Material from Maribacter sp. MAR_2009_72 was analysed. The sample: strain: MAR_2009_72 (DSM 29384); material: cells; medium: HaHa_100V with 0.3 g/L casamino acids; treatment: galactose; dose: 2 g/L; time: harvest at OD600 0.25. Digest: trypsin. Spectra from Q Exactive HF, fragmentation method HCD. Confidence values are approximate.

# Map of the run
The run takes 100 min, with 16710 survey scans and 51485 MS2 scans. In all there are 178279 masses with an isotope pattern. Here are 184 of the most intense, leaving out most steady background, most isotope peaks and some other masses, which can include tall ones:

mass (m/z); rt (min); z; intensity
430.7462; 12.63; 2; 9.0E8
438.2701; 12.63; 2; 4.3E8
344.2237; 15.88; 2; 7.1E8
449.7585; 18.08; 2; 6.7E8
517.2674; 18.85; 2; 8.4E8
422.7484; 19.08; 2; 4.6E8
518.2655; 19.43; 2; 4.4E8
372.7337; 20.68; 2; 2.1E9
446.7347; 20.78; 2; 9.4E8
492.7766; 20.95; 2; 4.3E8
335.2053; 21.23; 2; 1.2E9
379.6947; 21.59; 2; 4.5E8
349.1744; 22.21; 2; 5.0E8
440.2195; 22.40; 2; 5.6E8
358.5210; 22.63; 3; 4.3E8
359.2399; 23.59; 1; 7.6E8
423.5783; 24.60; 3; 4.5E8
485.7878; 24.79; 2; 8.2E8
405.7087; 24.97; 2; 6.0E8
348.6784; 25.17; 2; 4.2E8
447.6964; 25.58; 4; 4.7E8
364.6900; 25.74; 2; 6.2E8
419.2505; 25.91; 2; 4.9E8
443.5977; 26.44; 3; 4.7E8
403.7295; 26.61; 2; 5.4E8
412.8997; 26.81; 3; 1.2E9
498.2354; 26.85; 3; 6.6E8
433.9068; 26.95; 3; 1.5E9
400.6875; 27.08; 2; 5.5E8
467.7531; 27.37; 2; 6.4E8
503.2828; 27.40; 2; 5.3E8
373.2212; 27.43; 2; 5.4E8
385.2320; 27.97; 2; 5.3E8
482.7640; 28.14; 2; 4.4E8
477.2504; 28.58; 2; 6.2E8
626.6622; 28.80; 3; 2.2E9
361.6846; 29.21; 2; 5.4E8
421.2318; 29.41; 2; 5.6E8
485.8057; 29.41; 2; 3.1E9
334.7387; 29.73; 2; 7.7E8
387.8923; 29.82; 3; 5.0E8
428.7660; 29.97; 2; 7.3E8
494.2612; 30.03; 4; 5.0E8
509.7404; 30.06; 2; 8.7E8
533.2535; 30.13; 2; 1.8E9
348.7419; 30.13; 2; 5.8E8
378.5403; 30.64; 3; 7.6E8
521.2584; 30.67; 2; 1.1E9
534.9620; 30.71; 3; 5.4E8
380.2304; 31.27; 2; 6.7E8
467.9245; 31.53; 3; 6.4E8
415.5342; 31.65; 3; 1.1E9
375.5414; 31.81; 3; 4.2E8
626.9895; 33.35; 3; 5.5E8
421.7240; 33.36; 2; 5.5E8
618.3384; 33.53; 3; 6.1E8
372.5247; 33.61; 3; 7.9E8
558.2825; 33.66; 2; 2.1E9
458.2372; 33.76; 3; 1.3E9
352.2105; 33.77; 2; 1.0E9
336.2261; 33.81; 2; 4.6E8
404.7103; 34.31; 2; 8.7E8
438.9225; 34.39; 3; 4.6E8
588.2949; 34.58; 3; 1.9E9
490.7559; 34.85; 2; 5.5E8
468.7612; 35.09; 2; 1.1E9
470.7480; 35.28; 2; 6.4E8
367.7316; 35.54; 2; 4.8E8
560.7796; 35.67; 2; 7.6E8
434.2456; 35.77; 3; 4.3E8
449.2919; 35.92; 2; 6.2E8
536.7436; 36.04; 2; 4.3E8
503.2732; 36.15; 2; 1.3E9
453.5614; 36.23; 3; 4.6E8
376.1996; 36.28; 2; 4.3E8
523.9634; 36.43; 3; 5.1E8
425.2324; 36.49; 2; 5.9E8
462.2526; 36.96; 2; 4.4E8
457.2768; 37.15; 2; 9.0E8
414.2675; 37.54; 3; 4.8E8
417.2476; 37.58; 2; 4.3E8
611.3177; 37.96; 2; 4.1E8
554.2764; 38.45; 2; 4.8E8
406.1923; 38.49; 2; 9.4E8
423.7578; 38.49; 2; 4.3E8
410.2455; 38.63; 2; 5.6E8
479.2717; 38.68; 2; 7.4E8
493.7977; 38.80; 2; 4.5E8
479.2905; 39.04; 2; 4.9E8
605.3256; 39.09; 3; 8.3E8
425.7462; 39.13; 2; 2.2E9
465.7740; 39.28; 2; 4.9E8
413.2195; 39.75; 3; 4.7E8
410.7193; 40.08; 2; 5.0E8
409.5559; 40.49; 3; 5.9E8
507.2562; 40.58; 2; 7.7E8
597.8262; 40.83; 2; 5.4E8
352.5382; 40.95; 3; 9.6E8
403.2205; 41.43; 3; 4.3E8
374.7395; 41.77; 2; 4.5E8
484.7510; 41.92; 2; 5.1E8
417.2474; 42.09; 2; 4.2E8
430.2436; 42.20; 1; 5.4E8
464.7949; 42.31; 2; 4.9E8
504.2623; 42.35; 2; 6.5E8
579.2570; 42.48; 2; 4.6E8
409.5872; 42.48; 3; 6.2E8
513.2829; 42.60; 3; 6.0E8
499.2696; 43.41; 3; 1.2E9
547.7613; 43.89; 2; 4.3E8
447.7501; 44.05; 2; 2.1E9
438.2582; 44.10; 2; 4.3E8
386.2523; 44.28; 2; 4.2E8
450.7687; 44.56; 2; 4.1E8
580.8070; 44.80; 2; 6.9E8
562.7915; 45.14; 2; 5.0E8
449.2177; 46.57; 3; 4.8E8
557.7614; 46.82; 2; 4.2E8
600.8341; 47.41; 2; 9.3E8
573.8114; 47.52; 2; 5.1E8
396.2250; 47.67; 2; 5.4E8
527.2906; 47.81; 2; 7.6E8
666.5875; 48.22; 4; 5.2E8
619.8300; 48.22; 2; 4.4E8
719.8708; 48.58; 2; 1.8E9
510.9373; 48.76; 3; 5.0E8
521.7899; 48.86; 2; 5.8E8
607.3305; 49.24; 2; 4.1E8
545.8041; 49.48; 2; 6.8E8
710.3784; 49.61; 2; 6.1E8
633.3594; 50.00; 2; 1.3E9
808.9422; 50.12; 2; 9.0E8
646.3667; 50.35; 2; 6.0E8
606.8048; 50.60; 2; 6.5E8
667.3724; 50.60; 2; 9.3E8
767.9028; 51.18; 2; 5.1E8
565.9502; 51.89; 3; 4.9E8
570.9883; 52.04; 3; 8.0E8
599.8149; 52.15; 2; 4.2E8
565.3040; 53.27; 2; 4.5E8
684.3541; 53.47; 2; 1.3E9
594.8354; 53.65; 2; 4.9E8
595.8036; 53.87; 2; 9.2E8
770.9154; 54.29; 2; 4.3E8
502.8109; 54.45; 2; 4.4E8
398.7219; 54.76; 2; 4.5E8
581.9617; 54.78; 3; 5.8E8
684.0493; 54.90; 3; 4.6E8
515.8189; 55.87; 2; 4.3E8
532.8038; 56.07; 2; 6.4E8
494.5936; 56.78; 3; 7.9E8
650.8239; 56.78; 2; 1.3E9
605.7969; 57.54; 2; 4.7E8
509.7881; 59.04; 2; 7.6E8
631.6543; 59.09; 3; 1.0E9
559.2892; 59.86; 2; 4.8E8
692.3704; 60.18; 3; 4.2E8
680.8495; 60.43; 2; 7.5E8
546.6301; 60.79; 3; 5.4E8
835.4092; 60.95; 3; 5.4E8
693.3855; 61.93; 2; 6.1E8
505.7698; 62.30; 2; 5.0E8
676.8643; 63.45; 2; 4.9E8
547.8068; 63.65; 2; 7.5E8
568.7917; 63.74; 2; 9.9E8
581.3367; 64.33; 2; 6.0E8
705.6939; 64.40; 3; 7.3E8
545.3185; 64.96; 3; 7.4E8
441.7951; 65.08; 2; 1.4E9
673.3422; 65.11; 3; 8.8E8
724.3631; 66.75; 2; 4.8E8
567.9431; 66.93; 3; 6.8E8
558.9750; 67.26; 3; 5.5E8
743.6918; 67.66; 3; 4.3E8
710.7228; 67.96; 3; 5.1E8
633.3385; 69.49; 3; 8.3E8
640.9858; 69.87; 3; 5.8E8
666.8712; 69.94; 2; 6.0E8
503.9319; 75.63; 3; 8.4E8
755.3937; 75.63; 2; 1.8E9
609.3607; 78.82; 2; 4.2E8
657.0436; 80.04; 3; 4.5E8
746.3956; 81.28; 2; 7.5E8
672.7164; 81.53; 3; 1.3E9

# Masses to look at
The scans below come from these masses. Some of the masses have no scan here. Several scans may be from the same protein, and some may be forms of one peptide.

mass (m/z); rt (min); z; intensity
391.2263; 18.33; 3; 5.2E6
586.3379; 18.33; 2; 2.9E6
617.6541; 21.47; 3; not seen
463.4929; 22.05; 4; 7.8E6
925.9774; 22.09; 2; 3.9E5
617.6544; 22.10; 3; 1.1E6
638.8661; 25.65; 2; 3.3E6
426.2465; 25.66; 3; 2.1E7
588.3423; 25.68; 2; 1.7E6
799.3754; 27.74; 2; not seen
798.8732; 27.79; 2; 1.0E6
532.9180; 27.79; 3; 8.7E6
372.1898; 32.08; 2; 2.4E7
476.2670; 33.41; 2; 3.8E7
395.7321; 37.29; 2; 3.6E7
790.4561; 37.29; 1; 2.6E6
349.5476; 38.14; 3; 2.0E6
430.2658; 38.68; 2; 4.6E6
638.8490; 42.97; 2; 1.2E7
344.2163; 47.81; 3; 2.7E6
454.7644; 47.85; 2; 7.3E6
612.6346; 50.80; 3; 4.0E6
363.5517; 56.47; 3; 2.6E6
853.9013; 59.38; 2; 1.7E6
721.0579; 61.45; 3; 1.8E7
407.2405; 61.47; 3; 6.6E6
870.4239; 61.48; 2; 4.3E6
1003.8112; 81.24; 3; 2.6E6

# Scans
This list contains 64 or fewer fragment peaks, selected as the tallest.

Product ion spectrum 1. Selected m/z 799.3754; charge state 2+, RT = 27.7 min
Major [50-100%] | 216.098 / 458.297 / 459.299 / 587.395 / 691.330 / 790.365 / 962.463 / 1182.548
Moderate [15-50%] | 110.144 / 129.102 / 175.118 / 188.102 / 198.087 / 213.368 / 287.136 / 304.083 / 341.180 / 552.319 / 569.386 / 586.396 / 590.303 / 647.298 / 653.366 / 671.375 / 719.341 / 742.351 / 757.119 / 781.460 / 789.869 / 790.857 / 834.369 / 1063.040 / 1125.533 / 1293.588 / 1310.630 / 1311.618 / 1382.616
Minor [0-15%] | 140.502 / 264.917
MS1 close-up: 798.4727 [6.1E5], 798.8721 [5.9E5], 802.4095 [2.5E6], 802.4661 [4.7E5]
Proposed peptide: NTAQGYKDESAWAR at M+1
Reliability: firm, 99%
Interpreted peaks: 175.118 y1, 188.102 a2, 198.087 b2-H2O, 216.098 b2, 287.136 b3, 590.303 y5, 647.298 y11-NH3²⁺, 691.330 y12²⁺, 719.341 y6, 789.869 precursor-H2O²⁺, 790.365 precursor-NH3²⁺, 834.369 y7, 962.463 y8, 1125.533 y9, 1182.548 y10, 1293.588 y11-NH3, 1310.630 y11

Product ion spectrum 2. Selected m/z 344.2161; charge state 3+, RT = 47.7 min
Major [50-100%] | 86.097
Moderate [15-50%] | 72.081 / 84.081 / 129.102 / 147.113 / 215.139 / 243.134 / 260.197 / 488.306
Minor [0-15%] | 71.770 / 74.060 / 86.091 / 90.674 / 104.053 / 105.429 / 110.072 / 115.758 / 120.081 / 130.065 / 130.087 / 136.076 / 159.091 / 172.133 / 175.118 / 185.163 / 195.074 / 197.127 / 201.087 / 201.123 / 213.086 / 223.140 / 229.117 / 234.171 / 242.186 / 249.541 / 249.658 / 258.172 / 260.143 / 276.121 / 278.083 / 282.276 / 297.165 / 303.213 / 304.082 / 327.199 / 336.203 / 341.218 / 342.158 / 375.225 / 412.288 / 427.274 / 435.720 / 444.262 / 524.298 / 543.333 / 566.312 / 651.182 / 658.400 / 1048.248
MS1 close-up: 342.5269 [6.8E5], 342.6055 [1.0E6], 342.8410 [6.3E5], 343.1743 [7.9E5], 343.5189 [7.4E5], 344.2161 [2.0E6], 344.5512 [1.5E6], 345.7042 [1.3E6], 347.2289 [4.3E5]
Proposed peptide: MKIAVLDIK
Reliability: firm, 99%
Interpreted peaks: 72.081 imm(V), 74.060 y1²⁺, 84.081 imm(K-NH3), 86.097 imm(L/I), 104.053 imm(M), 129.102 y1-H2O, 130.087 y1-NH3, 147.113 y1, 201.123 internal-LD-CO, 229.117 internal-LD, 242.186 y2-H2O, 260.143 b2, 260.197 y2, 375.225 y3, 444.262 b4, 488.306 y4, 543.333 b5

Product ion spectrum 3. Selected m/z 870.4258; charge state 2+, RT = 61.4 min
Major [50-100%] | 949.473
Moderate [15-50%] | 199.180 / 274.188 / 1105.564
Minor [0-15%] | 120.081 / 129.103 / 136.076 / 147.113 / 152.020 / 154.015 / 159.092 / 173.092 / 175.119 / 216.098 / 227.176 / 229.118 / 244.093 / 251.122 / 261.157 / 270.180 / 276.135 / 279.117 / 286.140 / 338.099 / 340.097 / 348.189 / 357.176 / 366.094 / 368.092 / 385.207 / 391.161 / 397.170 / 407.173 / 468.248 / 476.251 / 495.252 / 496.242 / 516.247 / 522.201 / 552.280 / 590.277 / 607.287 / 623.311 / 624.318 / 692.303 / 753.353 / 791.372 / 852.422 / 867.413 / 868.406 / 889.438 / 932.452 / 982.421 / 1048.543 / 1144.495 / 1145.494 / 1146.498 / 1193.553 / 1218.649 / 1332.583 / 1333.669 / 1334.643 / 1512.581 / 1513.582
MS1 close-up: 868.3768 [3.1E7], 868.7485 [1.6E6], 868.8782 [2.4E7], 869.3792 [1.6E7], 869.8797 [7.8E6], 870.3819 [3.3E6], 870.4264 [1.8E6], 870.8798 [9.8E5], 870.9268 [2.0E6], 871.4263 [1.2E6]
Proposed peptide: MFQDLGVPVYNSDVR
Reliability: firm, 99%
Interpreted peaks: 120.081 imm(F), 136.076 imm(Y), 175.119 y1, 216.098 internal-QD-CO, 229.118 internal-DL, 244.093 internal-QD, 251.122 a2, 270.180 internal-LGV, 274.188 y2, 276.135 internal-FQ, 279.117 b2, 286.140 internal-DLG, 357.176 internal-QDL, 385.207 internal-DLGV, 391.161 internal-FQD, 407.173 b3, 476.251 y4, 522.201 b4, 692.303 b6, 753.353 y6, 791.372 b7, 852.422 y7, 932.452 y8-NH3, 949.473 y8, 1048.543 y9, 1105.564 y10, 1218.649 y11, 1333.669 y12

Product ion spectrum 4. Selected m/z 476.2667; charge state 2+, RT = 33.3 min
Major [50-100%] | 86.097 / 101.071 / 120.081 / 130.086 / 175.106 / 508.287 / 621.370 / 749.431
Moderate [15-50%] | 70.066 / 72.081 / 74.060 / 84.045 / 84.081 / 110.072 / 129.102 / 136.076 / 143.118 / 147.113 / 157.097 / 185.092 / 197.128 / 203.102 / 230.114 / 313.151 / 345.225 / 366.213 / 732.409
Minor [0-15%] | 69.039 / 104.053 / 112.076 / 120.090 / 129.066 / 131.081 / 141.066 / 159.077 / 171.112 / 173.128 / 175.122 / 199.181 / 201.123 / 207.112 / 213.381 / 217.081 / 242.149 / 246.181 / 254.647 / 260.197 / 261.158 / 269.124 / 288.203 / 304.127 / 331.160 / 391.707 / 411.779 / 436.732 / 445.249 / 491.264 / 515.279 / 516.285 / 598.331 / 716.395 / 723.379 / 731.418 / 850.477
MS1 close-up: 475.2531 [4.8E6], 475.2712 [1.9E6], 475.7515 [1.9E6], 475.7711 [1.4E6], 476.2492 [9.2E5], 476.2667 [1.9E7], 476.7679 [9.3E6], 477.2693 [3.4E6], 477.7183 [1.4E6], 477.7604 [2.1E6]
Proposed peptide: TTQIYGLR
Reliability: fair, 65%
Competing matches: TTQIYGIR (speculative, 30%)
Protein: 23S rRNA (Guanosine2251-2'-O)-methyltransferase (SAMN05192540_1877, A0A1H4N9J4, Maribacter dokdonensis)
Interpreted peaks for the first candidate: 74.060 a1, 84.045 imm(Q-NH3), 86.097 imm(L/I), 101.071 imm(Q), 136.076 imm(Y), 143.118 internal-GL-CO, 171.112 internal-GL, 175.106 a2, 185.092 b2-H2O, 203.102 b2, 230.114 internal-TQ, 242.149 internal-QI, 254.647 y4²⁺, 288.203 y2, 313.151 b3-H2O, 331.160 b3, 345.225 y3, 491.264 y4-NH3, 508.287 y4, 621.370 y5, 732.409 y6-NH3, 749.431 y6, 850.477 y7

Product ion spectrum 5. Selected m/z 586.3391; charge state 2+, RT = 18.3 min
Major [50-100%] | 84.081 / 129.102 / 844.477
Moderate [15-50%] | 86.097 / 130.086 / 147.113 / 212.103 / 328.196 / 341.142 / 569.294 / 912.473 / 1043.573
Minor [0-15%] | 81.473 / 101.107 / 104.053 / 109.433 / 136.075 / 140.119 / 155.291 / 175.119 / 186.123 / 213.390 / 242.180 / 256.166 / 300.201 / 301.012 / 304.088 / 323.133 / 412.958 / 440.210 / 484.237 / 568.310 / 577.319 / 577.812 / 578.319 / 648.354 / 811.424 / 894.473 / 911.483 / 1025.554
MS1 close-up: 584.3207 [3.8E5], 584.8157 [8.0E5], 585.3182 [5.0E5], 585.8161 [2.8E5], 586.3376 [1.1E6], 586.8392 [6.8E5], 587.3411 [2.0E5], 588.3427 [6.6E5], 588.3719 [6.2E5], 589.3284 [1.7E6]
Proposed peptide: KGAAPVTADTIK
Reliability: firm, 99%
Protein: 23S rRNA (Guanosine2251-2'-O)-methyltransferase (SAMN05192540_1877, A0A1H4N9J4, Maribacter dokdonensis)
Interpreted peaks: 84.081 imm(K-NH3), 86.097 imm(L/I), 101.107 a1, 129.102 y1-H2O, 130.086 y1-NH3, 147.113 y1, 186.123 b2, 300.201 a4, 328.196 b4, 484.237 internal-PVTAD, 577.319 precursor-H2O²⁺, 577.812 precursor-NH3²⁺, 578.319 precursor-NH3²⁺ M+1, 648.354 y6, 811.424 b9, 844.477 y8, 894.473 b10-H2O, 912.473 b10, 1025.554 b11, 1043.573 y11

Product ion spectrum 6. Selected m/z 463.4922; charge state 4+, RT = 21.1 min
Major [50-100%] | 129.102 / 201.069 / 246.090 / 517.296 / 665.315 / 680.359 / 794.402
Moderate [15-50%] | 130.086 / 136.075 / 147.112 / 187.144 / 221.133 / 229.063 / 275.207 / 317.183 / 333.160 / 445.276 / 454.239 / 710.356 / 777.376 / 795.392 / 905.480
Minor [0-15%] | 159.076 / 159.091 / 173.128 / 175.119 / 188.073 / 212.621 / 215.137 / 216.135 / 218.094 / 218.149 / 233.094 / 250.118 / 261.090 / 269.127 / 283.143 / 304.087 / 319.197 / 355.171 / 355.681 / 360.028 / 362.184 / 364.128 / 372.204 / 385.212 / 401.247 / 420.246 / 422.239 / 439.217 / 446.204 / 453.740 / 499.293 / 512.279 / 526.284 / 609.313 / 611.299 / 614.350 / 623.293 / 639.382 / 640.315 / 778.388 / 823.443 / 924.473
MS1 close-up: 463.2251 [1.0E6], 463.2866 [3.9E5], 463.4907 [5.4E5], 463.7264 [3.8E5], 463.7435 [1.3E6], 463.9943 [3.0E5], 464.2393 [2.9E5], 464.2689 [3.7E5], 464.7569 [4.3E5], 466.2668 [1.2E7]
Proposed peptide: KGWPGNSTVTLTHSHTK
Reliability: firm, 99%
Protein: Bifunctional protein FolD (folD, A0A1H4NEN8, Maribacter dokdonensis)
Interpreted peaks: 129.102 y1-H2O, 130.086 y1-NH3, 147.112 y1, 159.091 imm(W), 355.171 b3-NH3, 355.681 y6²⁺, 372.204 b3, 385.212 y3, 453.740 y8-H2O²⁺, 454.239 y4-H2O, 512.279 y9²⁺, 526.284 b5, 609.313 y5, 623.293 b6-NH3, 640.315 b6, 710.356 y6, 823.443 y7, 924.473 y8

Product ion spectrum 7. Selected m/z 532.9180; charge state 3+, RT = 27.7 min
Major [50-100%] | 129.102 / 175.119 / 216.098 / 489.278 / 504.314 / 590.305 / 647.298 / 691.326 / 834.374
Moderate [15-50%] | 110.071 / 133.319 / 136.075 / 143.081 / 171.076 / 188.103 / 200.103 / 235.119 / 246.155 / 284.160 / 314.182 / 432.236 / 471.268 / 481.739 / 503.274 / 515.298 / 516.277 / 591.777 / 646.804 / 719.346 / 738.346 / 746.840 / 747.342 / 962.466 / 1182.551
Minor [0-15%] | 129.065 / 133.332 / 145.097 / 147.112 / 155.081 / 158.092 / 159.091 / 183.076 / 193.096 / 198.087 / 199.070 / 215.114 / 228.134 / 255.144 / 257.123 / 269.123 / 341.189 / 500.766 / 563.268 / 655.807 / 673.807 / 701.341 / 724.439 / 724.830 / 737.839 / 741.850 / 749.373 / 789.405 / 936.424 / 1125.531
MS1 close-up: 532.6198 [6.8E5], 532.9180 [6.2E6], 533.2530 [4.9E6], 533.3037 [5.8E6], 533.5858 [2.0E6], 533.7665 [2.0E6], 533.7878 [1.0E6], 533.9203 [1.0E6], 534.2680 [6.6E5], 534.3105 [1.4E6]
Proposed peptide: NTAQGYKDESAWAR
Reliability: firm, 99%
Interpreted peaks: 136.075 imm(Y), 158.092 y1-NH3, 159.091 imm(W), 175.119 y1, 188.103 a2, 198.087 b2-H2O, 199.070 b2-NH3, 200.103 internal-AQ, 216.098 b2, 246.155 y2, 257.123 internal-AQG, 269.123 b3-H2O, 432.236 y3, 481.739 y8²⁺, 503.274 y4, 563.268 y9²⁺, 590.305 y5, 591.777 y10²⁺, 646.804 y11-H2O²⁺, 647.298 y11-NH3²⁺, 655.807 y11²⁺, 691.326 y12²⁺, 701.341 y6-H2O, 719.346 y6, 741.850 y13²⁺, 834.374 y7, 962.466 y8, 1125.531 y9, 1182.551 y10

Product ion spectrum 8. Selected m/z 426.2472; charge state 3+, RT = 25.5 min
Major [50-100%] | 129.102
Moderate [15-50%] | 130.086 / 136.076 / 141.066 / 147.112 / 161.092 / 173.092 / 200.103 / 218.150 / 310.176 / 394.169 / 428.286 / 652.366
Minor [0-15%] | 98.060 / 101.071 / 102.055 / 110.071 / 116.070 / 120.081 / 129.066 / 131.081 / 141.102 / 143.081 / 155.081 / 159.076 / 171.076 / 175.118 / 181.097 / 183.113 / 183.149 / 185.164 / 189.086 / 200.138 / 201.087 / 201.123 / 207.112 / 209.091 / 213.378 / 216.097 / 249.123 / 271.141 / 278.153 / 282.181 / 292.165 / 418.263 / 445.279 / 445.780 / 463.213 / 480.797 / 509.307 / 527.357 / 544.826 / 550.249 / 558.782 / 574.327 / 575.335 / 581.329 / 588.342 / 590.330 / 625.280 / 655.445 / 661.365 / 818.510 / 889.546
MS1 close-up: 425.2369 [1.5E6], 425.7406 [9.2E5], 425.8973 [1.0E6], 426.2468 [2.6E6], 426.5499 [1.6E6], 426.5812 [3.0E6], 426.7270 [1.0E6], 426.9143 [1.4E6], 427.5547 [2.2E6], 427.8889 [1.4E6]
Proposed peptide: TSAGAAYKVPIAK
Reliability: firm, 99%
Protein: 23S rRNA (Guanosine2251-2'-O)-methyltransferase (SAMN05192540_1877, A0A1H4N9J4, Maribacter dokdonensis)
Interpreted peaks: 129.102 y1-H2O, 130.086 y1-NH3, 136.076 imm(Y), 147.112 y1, 161.092 a2, 171.076 b2-H2O, 189.086 b2, 200.103 internal-AGA, 200.138 y2-H2O, 201.123 y2-NH3, 216.097 internal-SAG, 218.150 y2, 271.141 internal-AGAA, 282.181 internal-PIA, 428.286 y4, 445.279 y8²⁺, 480.797 y9²⁺, 509.307 y10²⁺, 527.357 y5, 544.826 y11²⁺, 588.342 y12²⁺, 655.445 y6, 818.510 y7, 889.546 y8

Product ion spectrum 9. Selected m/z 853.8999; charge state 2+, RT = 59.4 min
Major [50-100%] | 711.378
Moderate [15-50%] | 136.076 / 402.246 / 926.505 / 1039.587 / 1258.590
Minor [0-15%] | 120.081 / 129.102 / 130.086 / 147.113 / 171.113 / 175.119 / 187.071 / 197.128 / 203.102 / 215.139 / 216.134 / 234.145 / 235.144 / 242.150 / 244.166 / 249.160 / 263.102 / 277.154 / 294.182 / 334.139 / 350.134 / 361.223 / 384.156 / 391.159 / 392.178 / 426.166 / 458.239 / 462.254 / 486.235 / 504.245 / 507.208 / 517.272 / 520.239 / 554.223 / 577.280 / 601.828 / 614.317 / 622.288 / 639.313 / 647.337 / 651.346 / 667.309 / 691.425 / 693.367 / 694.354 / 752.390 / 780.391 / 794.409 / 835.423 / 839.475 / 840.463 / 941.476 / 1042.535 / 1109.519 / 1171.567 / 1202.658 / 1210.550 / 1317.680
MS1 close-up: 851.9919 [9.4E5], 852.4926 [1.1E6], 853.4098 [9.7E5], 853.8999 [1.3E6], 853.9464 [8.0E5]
Proposed peptide: GYYITGDVDFENVSK
Reliability: good, 90%
Protein: Bifunctional protein FolD (folD, A0A1H4NEN8, Maribacter dokdonensis)
Interpreted peaks: 120.081 imm(F), 129.102 y1-H2O, 130.086 y1-NH3, 136.076 imm(Y), 147.113 y1, 216.134 y2-H2O, 234.145 y2, 384.156 b3, 1109.519 y10, 1210.550 y11
Looks chimeric with: LGAFDYISKPPDLNR (2+, m/z 853.45): 171.113 b2, 175.119 y1, 242.150 b3, 402.246 y3, 504.245 b5, 517.272 y4, 667.309 b6, 711.378 y6, 780.391 b7, 839.475 y7, 926.505 y8, 1039.587 y9, 1202.658 y10, 1317.680 y11

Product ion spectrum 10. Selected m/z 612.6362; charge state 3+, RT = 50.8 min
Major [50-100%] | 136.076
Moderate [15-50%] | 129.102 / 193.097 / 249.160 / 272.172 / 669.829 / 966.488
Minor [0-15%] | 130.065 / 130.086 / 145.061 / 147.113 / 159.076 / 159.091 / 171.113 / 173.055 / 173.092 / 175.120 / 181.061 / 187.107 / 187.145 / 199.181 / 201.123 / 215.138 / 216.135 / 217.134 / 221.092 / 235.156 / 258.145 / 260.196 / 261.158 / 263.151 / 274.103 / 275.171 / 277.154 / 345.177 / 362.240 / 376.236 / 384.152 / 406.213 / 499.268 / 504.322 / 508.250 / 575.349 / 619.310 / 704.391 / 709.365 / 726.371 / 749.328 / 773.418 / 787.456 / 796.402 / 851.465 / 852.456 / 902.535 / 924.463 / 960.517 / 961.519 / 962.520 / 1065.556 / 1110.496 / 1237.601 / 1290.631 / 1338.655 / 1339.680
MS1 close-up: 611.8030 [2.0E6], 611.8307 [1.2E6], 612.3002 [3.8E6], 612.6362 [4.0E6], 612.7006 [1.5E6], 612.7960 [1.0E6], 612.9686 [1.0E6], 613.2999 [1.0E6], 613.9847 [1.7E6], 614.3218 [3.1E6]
Proposed peptide: GYYITGDVDFENVSKK at M+1
Reliability: firm, 99%
Protein: Bifunctional protein FolD (folD, A0A1H4NEN8, Maribacter dokdonensis)
Interpreted peaks: 129.102 y1-H2O, 130.086 y1-NH3, 136.076 imm(Y), 145.061 internal-GD-CO, 147.113 y1, 159.076 internal-TG, 173.055 internal-GD, 187.107 internal-VS, 187.145 internal-IT-CO, 193.097 a2, 215.138 internal-IT, 216.135 internal-SK, 221.092 b2, 249.160 internal-YI-CO, 274.103 internal-TGD, 277.154 internal-YI, 362.240 y3, 384.152 b3, 575.349 y5, 619.310 y11²⁺, 669.829 y12²⁺, 704.391 y6, 726.371 y13²⁺, 851.465 y7, 966.488 y8, 1065.556 y9, 1237.601 y11, 1338.655 y12

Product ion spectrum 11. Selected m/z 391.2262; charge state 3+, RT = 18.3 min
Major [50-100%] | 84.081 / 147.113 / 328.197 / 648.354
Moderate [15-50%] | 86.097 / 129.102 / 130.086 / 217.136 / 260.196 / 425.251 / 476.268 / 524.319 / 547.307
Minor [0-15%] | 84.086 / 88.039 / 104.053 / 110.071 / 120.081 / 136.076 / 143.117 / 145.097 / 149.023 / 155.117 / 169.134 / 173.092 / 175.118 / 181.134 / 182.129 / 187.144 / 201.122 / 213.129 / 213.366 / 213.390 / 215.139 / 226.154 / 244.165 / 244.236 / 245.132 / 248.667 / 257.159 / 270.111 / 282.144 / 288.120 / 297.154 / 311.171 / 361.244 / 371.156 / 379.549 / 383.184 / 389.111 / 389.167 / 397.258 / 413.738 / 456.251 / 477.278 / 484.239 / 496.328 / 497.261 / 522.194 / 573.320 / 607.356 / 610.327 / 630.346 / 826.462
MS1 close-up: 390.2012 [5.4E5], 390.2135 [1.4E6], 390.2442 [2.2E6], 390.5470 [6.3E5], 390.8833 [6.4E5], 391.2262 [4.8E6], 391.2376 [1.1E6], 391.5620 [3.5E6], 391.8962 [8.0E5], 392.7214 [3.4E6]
The same neutral mass as scan 5, at another charge and at about the same time. Recurring here: that scan's b4, y1 and y6.
Proposed peptide: KGAAPVTADTIK
Reliability: firm, 99%
Protein: 23S rRNA (Guanosine2251-2'-O)-methyltransferase (SAMN05192540_1877, A0A1H4N9J4, Maribacter dokdonensis)
Interpreted peaks: 84.081 imm(K-NH3), 86.097 imm(L/I), 88.039 imm(D), 120.081 b3-H2O²⁺, 129.102 y1-H2O, 130.086 y1-NH3, 145.097 internal-TA-CO, 147.113 y1, 173.092 internal-TA, 187.144 internal-TI-CO, 201.122 internal-VT, 213.129 b5²⁺, 215.139 internal-TI, 257.159 b3, 260.196 y2, 288.120 internal-TAD, 297.154 internal-GAAP, 311.171 b4-NH3, 328.197 b4, 361.244 y3, 389.167 internal-TADT, 397.258 a5, 413.738 y8-H2O²⁺, 425.251 b5, 476.268 y4, 484.239 internal-PVTAD, 524.319 b6, 547.307 y5, 607.356 b7-H2O, 630.346 y6-H2O, 648.354 y6, 826.462 y8-H2O

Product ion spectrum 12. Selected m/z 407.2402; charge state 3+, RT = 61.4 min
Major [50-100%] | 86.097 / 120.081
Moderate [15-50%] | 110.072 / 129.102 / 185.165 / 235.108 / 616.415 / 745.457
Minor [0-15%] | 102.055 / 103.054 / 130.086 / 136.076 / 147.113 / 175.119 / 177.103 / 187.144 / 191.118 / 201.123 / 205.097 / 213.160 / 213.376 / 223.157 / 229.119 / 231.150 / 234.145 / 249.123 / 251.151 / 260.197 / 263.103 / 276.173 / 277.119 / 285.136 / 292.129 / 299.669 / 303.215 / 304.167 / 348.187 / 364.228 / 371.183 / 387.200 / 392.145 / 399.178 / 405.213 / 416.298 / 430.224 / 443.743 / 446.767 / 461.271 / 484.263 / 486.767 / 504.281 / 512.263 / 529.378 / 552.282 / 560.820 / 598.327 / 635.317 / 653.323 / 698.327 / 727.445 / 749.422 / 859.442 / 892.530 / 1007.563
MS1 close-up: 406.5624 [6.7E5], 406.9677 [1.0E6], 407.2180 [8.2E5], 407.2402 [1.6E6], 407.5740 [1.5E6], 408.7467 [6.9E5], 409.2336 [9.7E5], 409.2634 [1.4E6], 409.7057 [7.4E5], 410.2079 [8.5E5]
Proposed peptide: VLDFESILKR
Reliability: firm, 99%
Protein: a variant or close relative of Peptidase M1 membrane alanine aminopeptidase domain-containing protein (SAMN05192540_2773, A0A1H4R660, Maribacter dokdonensis)
Interpreted peaks: 86.097 imm(L/I), 102.055 imm(E), 120.081 imm(F), 175.119 y1, 185.165 a2, 201.123 internal-SI, 213.160 b2, 229.119 internal-LD, 235.108 internal-DF-CO, 249.123 internal-FE-CO, 263.103 internal-DF, 277.119 internal-FE, 303.215 y2, 364.228 y6-H2O²⁺, 392.145 internal-DFE, 416.298 y3, 446.767 y7²⁺, 504.281 y8²⁺, 529.378 y4, 560.820 y9²⁺, 616.415 y5, 727.445 y6-H2O, 745.457 y6, 892.530 y7, 1007.563 y8
Looks chimeric with: KFEFTIGGFHLNSK (4+, m/z 406.97): 147.113 y1, 234.145 y2, 276.173 b2, 348.187 y3, 405.213 b3, 461.271 y4, 552.282 b4, 859.442 y8

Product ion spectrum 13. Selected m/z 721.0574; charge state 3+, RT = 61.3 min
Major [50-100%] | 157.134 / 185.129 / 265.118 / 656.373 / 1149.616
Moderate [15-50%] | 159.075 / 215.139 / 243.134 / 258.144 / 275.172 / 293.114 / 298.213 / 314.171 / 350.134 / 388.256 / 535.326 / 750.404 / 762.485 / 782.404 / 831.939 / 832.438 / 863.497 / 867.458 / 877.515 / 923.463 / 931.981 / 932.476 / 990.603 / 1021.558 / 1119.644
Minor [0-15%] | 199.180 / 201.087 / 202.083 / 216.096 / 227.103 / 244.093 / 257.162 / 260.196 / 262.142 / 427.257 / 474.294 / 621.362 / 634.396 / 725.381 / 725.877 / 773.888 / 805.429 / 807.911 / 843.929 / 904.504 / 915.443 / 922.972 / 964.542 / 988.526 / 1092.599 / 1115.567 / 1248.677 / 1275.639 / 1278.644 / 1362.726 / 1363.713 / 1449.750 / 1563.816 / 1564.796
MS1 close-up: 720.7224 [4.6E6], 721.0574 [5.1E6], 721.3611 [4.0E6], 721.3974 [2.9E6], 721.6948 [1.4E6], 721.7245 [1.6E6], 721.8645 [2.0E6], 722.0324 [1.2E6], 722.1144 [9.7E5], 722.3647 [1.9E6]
Proposed peptide: AIIEAVNSNEEIDKVFLQK at M+1
Reliability: firm, 99%
Protein: 23S rRNA (Guanosine2251-2'-O)-methyltransferase (SAMN05192540_1877, A0A1H4N9J4, Maribacter dokdonensis)
Interpreted peaks: 157.134 a2, 185.129 b2, 201.087 internal-EA, 202.083 internal-NS, 215.139 internal-IE-CO, 216.096 internal-NE-CO, 243.134 internal-IE, 244.093 internal-NE, 257.162 y2-H2O, 258.144 y2-NH3, 275.172 y2, 298.213 b3, 314.171 internal-IEA, 388.256 y3, 427.257 b4, 535.326 y4, 634.396 y5, 725.381 y12²⁺, 725.877 y12²⁺ M+1, 762.485 y6, 773.888 y13-NH3²⁺, 782.404 y13²⁺, 831.939 y14²⁺, 832.438 y14²⁺ M+1, 867.458 y15²⁺, 877.515 y7, 922.972 y16-H2O²⁺, 923.463 y16-NH3²⁺, 931.981 y16²⁺, 932.476 y16²⁺ M+1, 988.526 y17²⁺, 990.603 y8, 1119.644 y9, 1248.677 y10, 1362.726 y11, 1449.750 y12, 1563.816 y13

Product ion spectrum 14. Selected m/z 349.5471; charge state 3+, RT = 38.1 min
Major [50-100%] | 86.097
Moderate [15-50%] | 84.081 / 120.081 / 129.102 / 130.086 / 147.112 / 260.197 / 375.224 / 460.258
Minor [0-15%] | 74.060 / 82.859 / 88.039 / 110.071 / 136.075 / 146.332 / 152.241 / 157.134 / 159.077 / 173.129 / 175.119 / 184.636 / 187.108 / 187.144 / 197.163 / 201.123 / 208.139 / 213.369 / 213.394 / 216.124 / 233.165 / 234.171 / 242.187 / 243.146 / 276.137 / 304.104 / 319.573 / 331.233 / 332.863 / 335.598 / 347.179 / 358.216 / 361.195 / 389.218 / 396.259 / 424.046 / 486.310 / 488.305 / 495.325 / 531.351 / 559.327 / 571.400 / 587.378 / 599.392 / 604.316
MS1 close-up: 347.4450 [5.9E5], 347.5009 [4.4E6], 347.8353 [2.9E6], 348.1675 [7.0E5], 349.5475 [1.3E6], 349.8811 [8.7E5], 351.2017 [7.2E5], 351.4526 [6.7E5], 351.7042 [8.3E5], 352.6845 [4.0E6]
Relative to scan 2, this peptide measures about 15.99 Da heavier. The peaks in common include scan 2's y1, y1²⁺, y2, y3 and y4. Shifted by that mass: that scan's b2 to 276.137, b4 to 460.258, b5 to 559.327.
Proposed peptide: M(ox)KIAVLDIK
Reliability: firm, 99%
Interpreted peaks: 74.060 y1²⁺, 84.081 imm(K-NH3), 86.097 imm(L/I), 88.039 imm(D), 129.102 y1-H2O, 130.086 y1-NH3, 147.112 y1, 242.187 y2-H2O, 260.197 y2, 276.137 b2, 375.224 y3, 389.218 b3, 396.259 b4-CH4SO, 460.258 b4, 488.305 y4, 495.325 b5-CH4SO, 559.327 b5, 587.378 y5

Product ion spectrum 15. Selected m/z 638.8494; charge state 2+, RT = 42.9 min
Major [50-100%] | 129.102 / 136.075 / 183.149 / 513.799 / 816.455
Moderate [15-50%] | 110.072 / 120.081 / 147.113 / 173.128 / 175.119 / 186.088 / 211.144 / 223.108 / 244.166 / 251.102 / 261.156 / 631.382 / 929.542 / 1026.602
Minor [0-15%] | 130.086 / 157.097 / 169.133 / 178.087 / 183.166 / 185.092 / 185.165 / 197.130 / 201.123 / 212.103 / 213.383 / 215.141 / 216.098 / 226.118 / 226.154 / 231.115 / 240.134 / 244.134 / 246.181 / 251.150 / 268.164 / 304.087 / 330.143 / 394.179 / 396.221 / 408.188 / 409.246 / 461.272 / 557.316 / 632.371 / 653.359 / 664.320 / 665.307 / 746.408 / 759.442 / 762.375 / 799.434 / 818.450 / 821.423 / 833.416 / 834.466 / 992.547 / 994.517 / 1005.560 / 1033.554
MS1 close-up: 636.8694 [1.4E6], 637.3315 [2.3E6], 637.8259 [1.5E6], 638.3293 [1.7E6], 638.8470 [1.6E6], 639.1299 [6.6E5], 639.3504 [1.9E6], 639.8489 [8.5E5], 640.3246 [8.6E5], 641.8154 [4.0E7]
Proposed peptide: YSPIGQGLSINK
Reliability: firm, 99%
Protein: Peptidase M1 membrane alanine aminopeptidase domain-containing protein (SAMN05192540_2773, A0A1H4R660, Maribacter dokdonensis)
Interpreted peaks: 129.102 y1-H2O, 130.086 y1-NH3, 136.075 imm(Y), 147.113 y1, 157.097 internal-SP-CO, 173.128 internal-LS-CO, 183.149 internal-PI-CO, 185.092 internal-SP, 186.088 internal-GQ, 201.123 internal-LS, 211.144 internal-PI, 223.108 a2, 244.134 y2-NH3, 251.102 b2, 261.156 y2, 268.164 internal-PIG, 330.143 b3-H2O, 396.221 internal-PIGQ, 461.272 y4, 513.799 y10²⁺, 557.316 y11²⁺, 631.382 y6, 759.442 y7, 799.434 y8-NH3, 816.455 y8, 929.542 y9, 1026.602 y10

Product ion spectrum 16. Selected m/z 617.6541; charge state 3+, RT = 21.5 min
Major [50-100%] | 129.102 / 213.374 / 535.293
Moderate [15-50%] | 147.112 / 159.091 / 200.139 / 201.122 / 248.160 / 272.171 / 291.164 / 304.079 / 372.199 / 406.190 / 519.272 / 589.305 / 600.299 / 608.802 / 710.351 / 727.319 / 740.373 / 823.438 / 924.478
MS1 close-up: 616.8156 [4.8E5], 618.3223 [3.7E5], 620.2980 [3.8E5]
Same neutral mass as scan 6, in a different charge state and at about the same time. The peaks in common include scan 6's b3, y1, y6, y7 and y8.
Proposed peptide: KGWPGNSTVTLTHSHTK
Reliability: good, 90%
Protein: Bifunctional protein FolD (folD, A0A1H4NEN8, Maribacter dokdonensis)
Interpreted peaks: 129.102 y1-H2O, 147.112 y1, 159.091 imm(W), 248.160 y2, 372.199 b3, 406.190 b8-NH3²⁺, 710.351 y6, 740.373 y14²⁺, 823.438 y7, 924.478 y8

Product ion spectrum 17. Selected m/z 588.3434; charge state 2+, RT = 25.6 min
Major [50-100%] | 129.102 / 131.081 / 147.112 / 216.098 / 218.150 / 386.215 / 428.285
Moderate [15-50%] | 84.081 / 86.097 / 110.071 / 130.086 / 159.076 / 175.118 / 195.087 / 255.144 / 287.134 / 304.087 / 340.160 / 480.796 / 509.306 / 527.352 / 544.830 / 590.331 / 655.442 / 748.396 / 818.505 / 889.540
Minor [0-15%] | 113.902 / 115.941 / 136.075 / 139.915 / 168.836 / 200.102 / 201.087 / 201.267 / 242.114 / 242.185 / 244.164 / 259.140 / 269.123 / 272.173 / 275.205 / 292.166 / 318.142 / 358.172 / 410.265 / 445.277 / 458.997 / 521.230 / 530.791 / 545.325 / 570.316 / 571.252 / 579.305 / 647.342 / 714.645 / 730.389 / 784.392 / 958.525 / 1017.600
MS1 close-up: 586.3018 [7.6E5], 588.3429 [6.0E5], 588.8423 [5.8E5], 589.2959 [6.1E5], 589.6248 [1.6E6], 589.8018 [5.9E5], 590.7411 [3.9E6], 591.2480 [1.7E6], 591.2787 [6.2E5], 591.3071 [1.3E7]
Relative to scan 8, the neutral mass is about 101.05 Da lighter. The two peak together, so the shorter may have broken off the longer in the ion source. The peaks in common include that scan's y5, y6, y7, y8, y8²⁺, y9²⁺, y10²⁺ and y11²⁺.
Proposed peptide: SAGAAYKVPIAK
Reliability: firm, 99%
Protein: 23S rRNA (Guanosine2251-2'-O)-methyltransferase (SAMN05192540_1877, A0A1H4N9J4, Maribacter dokdonensis)
Interpreted peaks: 84.081 imm(K-NH3), 86.097 imm(L/I), 129.102 y1-H2O, 130.086 y1-NH3, 131.081 a2, 136.075 imm(Y), 147.112 y1, 159.076 b2, 200.102 internal-AGA, 216.098 b3, 218.150 y2, 259.140 a4, 269.123 b4-H2O, 287.134 b4, 292.166 internal-YK, 340.160 b5-H2O, 358.172 b5, 428.285 y4, 445.277 y8²⁺, 480.796 y9²⁺, 509.306 y10²⁺, 521.230 b6, 527.352 y5, 544.830 y11²⁺, 655.442 y6, 730.389 b8-H2O, 748.396 b8, 818.505 y7, 889.540 y8, 958.525 b10, 1017.600 y10

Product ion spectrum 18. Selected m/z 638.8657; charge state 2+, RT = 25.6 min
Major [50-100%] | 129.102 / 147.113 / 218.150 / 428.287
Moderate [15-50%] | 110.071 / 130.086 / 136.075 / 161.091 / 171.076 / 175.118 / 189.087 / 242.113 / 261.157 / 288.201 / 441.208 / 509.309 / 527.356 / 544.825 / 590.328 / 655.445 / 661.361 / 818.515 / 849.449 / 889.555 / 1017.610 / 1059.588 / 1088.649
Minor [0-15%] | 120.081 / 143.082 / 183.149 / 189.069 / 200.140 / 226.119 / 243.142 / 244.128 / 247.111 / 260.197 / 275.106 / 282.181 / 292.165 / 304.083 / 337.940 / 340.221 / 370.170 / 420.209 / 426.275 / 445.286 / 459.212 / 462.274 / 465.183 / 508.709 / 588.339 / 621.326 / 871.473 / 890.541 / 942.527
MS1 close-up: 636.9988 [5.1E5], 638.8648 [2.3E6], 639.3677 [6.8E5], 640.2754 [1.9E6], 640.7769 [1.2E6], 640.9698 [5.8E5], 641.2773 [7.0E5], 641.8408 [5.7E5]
Same neutral mass as scan 8, at another charge and at about the same time. The peaks in common include scan 8's y5, y6, y7, y8, y8²⁺, y10²⁺, y11²⁺ and y12²⁺.
Proposed peptide: TSAGAAYKVPIAK
Reliability: firm, 99%
Protein: 23S rRNA (Guanosine2251-2'-O)-methyltransferase (SAMN05192540_1877, A0A1H4N9J4, Maribacter dokdonensis)
Interpreted peaks: 129.102 y1-H2O, 130.086 y1-NH3, 136.075 imm(Y), 143.082 internal-AA, 147.113 y1, 161.091 a2, 171.076 b2-H2O, 189.087 b2, 200.140 y2-H2O, 218.150 y2, 242.113 b3-H2O, 282.181 internal-PIA, 292.165 internal-YK, 370.170 b5-H2O, 428.287 y4, 441.208 b6-H2O, 445.286 y8²⁺, 462.274 internal-AYKV, 509.309 y10²⁺, 527.356 y5, 544.825 y11²⁺, 588.339 y12²⁺, 655.445 y6, 818.515 y7, 849.449 b9, 889.555 y8, 1017.610 y10, 1059.588 b11, 1088.649 y11

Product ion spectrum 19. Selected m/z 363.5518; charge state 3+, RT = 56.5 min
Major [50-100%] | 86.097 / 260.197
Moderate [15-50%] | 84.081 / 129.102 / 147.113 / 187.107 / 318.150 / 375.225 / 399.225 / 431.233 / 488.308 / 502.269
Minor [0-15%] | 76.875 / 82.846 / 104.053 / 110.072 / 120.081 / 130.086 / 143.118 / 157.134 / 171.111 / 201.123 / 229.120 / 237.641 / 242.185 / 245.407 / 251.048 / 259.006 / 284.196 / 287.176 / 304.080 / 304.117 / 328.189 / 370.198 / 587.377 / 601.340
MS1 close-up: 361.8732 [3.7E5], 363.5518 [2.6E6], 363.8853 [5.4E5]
Relative to scan 14, the neutral mass is about 42.01 Da heavier. The peaks in common include scan 14's y1, y2, y3, y4 and y5. Shifted by that mass: that scan's b2 to 318.150, b3 to 431.233, b4 to 502.269, b5 to 601.340.
Proposed peptide: (ac)-M(ox)KIAVLDIK
Reliability: good, 90%
Competing matches: M(ox)K(ac)IAVLDIK (speculative, 5%)
Interpreted peaks for the first candidate: 84.081 imm(K-NH3), 86.097 imm(L/I), 104.053 imm(M), 129.102 y1-H2O, 130.086 y1-NH3, 147.113 y1, 201.123 internal-LD-CO, 229.120 internal-LD, 242.185 y2-H2O, 260.197 y2, 284.196 internal-IAV, 318.150 b2, 328.189 internal-VLD, 375.225 y3, 399.225 internal-AVLD, 431.233 b3, 488.308 y4, 502.269 b4, 587.377 y5, 601.340 b5

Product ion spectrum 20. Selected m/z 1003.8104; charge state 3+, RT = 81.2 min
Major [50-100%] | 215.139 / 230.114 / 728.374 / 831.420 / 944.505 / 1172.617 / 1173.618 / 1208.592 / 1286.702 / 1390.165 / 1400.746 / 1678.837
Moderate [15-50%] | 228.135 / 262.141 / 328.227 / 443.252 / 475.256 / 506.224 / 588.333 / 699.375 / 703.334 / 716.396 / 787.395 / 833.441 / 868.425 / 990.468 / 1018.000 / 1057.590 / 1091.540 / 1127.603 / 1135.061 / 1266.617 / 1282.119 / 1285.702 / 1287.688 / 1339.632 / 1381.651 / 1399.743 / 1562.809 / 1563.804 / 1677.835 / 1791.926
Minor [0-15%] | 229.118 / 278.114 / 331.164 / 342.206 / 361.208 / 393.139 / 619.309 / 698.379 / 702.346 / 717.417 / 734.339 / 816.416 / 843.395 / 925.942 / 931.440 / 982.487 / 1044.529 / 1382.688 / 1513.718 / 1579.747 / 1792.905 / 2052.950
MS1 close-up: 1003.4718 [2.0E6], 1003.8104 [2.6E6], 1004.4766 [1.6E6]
Proposed peptide: TQTDFFSFALDRPTDYLFDYGYLGR at M+1
Reliability: firm, 99%
Protein: Peptidase M1 membrane alanine aminopeptidase domain-containing protein (SAMN05192540_2773, A0A1H4R660, Maribacter dokdonensis)
Interpreted peaks: 230.114 b2, 331.164 b3, 728.374 y6, 843.395 y7, 868.425 y14²⁺, 925.942 y15²⁺, 982.487 y16²⁺, 990.468 y8, 1018.000 y17²⁺, 1091.540 y18²⁺, 1135.061 y19²⁺, 1208.592 y20²⁺, 1266.617 y10, 1282.119 y21²⁺, 1339.632 y22²⁺, 1381.651 y11, 1390.165 y23²⁺, 1579.747 y13

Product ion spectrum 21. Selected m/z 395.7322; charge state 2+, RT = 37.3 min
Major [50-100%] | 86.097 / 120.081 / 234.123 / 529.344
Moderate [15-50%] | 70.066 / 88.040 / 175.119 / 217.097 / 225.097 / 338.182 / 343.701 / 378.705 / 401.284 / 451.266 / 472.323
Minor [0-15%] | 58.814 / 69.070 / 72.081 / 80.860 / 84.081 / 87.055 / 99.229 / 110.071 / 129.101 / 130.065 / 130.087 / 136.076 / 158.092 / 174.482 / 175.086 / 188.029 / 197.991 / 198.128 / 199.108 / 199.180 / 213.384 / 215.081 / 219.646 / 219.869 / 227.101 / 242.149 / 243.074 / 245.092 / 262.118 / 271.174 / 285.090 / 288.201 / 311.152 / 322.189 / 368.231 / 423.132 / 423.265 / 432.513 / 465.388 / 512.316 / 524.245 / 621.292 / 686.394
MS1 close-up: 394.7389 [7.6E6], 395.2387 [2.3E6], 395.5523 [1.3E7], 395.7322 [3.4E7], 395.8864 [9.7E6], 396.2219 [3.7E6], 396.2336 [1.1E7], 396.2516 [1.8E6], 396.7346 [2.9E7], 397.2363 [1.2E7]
Proposed peptide: NFGAIIR
Reliability: firm, 99%
Protein: 23S rRNA (Guanosine2251-2'-O)-methyltransferase (SAMN05192540_1877, A0A1H4N9J4, Maribacter dokdonensis)
Interpreted peaks: 86.097 imm(L/I), 87.055 a1, 120.081 imm(F), 158.092 y1-NH3, 175.119 y1, 234.123 a2, 242.149 internal-GAI, 245.092 b2-NH3, 262.118 b2, 271.174 y2-NH3, 288.201 y2, 401.284 y3, 472.323 y4, 512.316 y5-NH3, 529.344 y5

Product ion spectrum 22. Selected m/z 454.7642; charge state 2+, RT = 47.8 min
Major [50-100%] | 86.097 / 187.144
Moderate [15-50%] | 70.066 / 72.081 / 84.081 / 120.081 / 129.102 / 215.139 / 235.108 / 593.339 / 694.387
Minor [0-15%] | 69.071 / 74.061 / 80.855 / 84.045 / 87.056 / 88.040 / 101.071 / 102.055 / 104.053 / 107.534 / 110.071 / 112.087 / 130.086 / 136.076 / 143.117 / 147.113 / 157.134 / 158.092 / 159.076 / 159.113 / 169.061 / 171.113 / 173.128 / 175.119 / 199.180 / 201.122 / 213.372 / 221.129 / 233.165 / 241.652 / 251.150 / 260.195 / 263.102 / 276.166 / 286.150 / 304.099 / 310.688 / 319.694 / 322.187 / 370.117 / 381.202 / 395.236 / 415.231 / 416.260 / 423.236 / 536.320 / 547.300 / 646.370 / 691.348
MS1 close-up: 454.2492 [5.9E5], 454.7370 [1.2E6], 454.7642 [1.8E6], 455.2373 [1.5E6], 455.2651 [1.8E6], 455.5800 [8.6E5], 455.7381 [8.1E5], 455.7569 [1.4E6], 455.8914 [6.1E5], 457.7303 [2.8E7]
Proposed peptide: TLTGLFTR
Reliability: firm, 99%
Protein: Peptidase M1 membrane alanine aminopeptidase domain-containing protein (SAMN05192540_2773, A0A1H4R660, Maribacter dokdonensis)
Interpreted peaks: 74.061 a1, 86.097 imm(L/I), 112.087 imm(R-NH3), 120.081 imm(F), 143.117 internal-GL-CO, 158.092 y1-NH3, 159.076 internal-TG, 171.113 internal-GL, 175.119 y1, 187.144 a2, 215.139 b2, 276.166 y2, 395.236 y7-H2O²⁺, 423.236 y3, 536.320 y4, 593.339 y5, 694.387 y6

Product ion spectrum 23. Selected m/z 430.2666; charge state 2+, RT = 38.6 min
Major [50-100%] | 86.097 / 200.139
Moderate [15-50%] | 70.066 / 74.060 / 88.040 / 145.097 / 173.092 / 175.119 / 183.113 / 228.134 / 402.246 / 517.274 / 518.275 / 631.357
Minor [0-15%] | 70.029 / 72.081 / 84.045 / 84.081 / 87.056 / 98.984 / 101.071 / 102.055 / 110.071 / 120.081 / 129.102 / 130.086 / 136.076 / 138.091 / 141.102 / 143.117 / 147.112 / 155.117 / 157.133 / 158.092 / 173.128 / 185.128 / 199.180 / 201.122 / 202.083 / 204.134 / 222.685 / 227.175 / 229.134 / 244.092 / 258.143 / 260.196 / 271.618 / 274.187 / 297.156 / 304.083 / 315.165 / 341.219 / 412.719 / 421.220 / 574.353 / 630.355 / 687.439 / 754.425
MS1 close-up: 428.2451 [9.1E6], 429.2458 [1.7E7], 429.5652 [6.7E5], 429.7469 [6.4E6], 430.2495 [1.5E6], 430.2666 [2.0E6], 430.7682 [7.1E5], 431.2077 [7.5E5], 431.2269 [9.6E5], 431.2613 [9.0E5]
Proposed peptide: TALNSILK
Reliability: tentative, 40%
Competing matches: TAINSILK (speculative, 20%)
Protein: Peptidase M1 membrane alanine aminopeptidase domain-containing protein (SAMN05192540_2773, A0A1H4R660, Maribacter dokdonensis), if the peptide is right
Interpreted peaks for the first candidate: 74.060 a1, 84.081 imm(K-NH3), 86.097 imm(L/I), 87.056 imm(N), 129.102 y1-H2O, 130.086 y1-NH3, 145.097 a2, 147.112 y1, 173.092 b2, 260.196 y2, 297.156 internal-LNS-H2O, 315.165 internal-LNS, 574.353 y5, 687.439 y6

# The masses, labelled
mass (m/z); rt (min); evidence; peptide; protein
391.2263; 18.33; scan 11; KGAAPVTADTIK; 23S rRNA (Guanosine2251-2'-O)-methyltransferase (A0A1H4N9J4)
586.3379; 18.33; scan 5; KGAAPVTADTIK; 23S rRNA (Guanosine2251-2'-O)-methyltransferase (A0A1H4N9J4)
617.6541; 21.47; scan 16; KGWPGNSTVTLTHSHTK; folD
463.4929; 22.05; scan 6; KGWPGNSTVTLTHSHTK; folD
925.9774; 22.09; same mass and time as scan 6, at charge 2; KGWPGNSTVTLTHSHTK; folD
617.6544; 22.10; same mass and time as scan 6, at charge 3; KGWPGNSTVTLTHSHTK; folD
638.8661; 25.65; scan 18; TSAGAAYKVPIAK; 23S rRNA (Guanosine2251-2'-O)-methyltransferase (A0A1H4N9J4)
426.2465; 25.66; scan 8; TSAGAAYKVPIAK; 23S rRNA (Guanosine2251-2'-O)-methyltransferase (A0A1H4N9J4)
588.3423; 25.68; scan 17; SAGAAYKVPIAK; 23S rRNA (Guanosine2251-2'-O)-methyltransferase (A0A1H4N9J4)
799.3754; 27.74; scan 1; NTAQGYKDESAWAR at M+1; -
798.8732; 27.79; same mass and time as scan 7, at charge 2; NTAQGYKDESAWAR; -
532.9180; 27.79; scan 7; NTAQGYKDESAWAR; -
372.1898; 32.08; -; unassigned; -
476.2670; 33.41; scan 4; TTQIYGLR (I or L uncertain); 23S rRNA (Guanosine2251-2'-O)-methyltransferase (A0A1H4N9J4)
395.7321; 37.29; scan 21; NFGAIIR; 23S rRNA (Guanosine2251-2'-O)-methyltransferase (A0A1H4N9J4)
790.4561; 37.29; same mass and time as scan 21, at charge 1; NFGAIIR; 23S rRNA (Guanosine2251-2'-O)-methyltransferase (A0A1H4N9J4)
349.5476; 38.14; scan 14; M(ox)KIAVLDIK; -
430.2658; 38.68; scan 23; TALNSILK (only a guess); Peptidase M1 membrane alanine aminopeptidase domain-containing protein (A0A1H4R660), if the peptide is right
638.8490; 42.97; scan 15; YSPIGQGLSINK; Peptidase M1 membrane alanine aminopeptidase domain-containing protein (A0A1H4R660)
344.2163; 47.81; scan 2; MKIAVLDIK; -
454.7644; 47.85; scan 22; TLTGLFTR; Peptidase M1 membrane alanine aminopeptidase domain-containing protein (A0A1H4R660)
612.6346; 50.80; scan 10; GYYITGDVDFENVSKK at M+1; folD
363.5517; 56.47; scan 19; (ac)-M(ox)KIAVLDIK (site uncertain); -
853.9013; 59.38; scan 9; GYYITGDVDFENVSK; folD
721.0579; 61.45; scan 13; AIIEAVNSNEEIDKVFLQK at M+1; 23S rRNA (Guanosine2251-2'-O)-methyltransferase (A0A1H4N9J4)
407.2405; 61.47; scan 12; VLDFESILKR; a variant or close relative of Peptidase M1 membrane alanine aminopeptidase domain-containing protein (A0A1H4R660)
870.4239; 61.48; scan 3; MFQDLGVPVYNSDVR; -
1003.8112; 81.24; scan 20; TQTDFFSFALDRPTDYLFDYGYLGR at M+1; Peptidase M1 membrane alanine aminopeptidase domain-containing protein (A0A1H4R660)

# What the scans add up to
- Scans 4, 5, 8, 11, 13, 17, 18 and 21: 6 peptides of 23S rRNA (Guanosine2251-2'-O)-methyltransferase (SAMN05192540_1877, A0A1H4N9J4, Maribacter dokdonensis). These scans cover residues 4-30, 109-115 and 130-154 of its 244 residues.
- Scans 6, 9, 10 and 16: 3 peptides of Bifunctional protein FolD (folD, A0A1H4NEN8, Maribacter dokdonensis). These scans cover residues 180-196 and 245-260 of its 294 residues.
- Scans 12, 15, 20 and 22: 4 peptides of Peptidase M1 membrane alanine aminopeptidase domain-containing protein (SAMN05192540_2773, A0A1H4R660, Maribacter dokdonensis) or of its close relatives. Scan 23 may belong here too.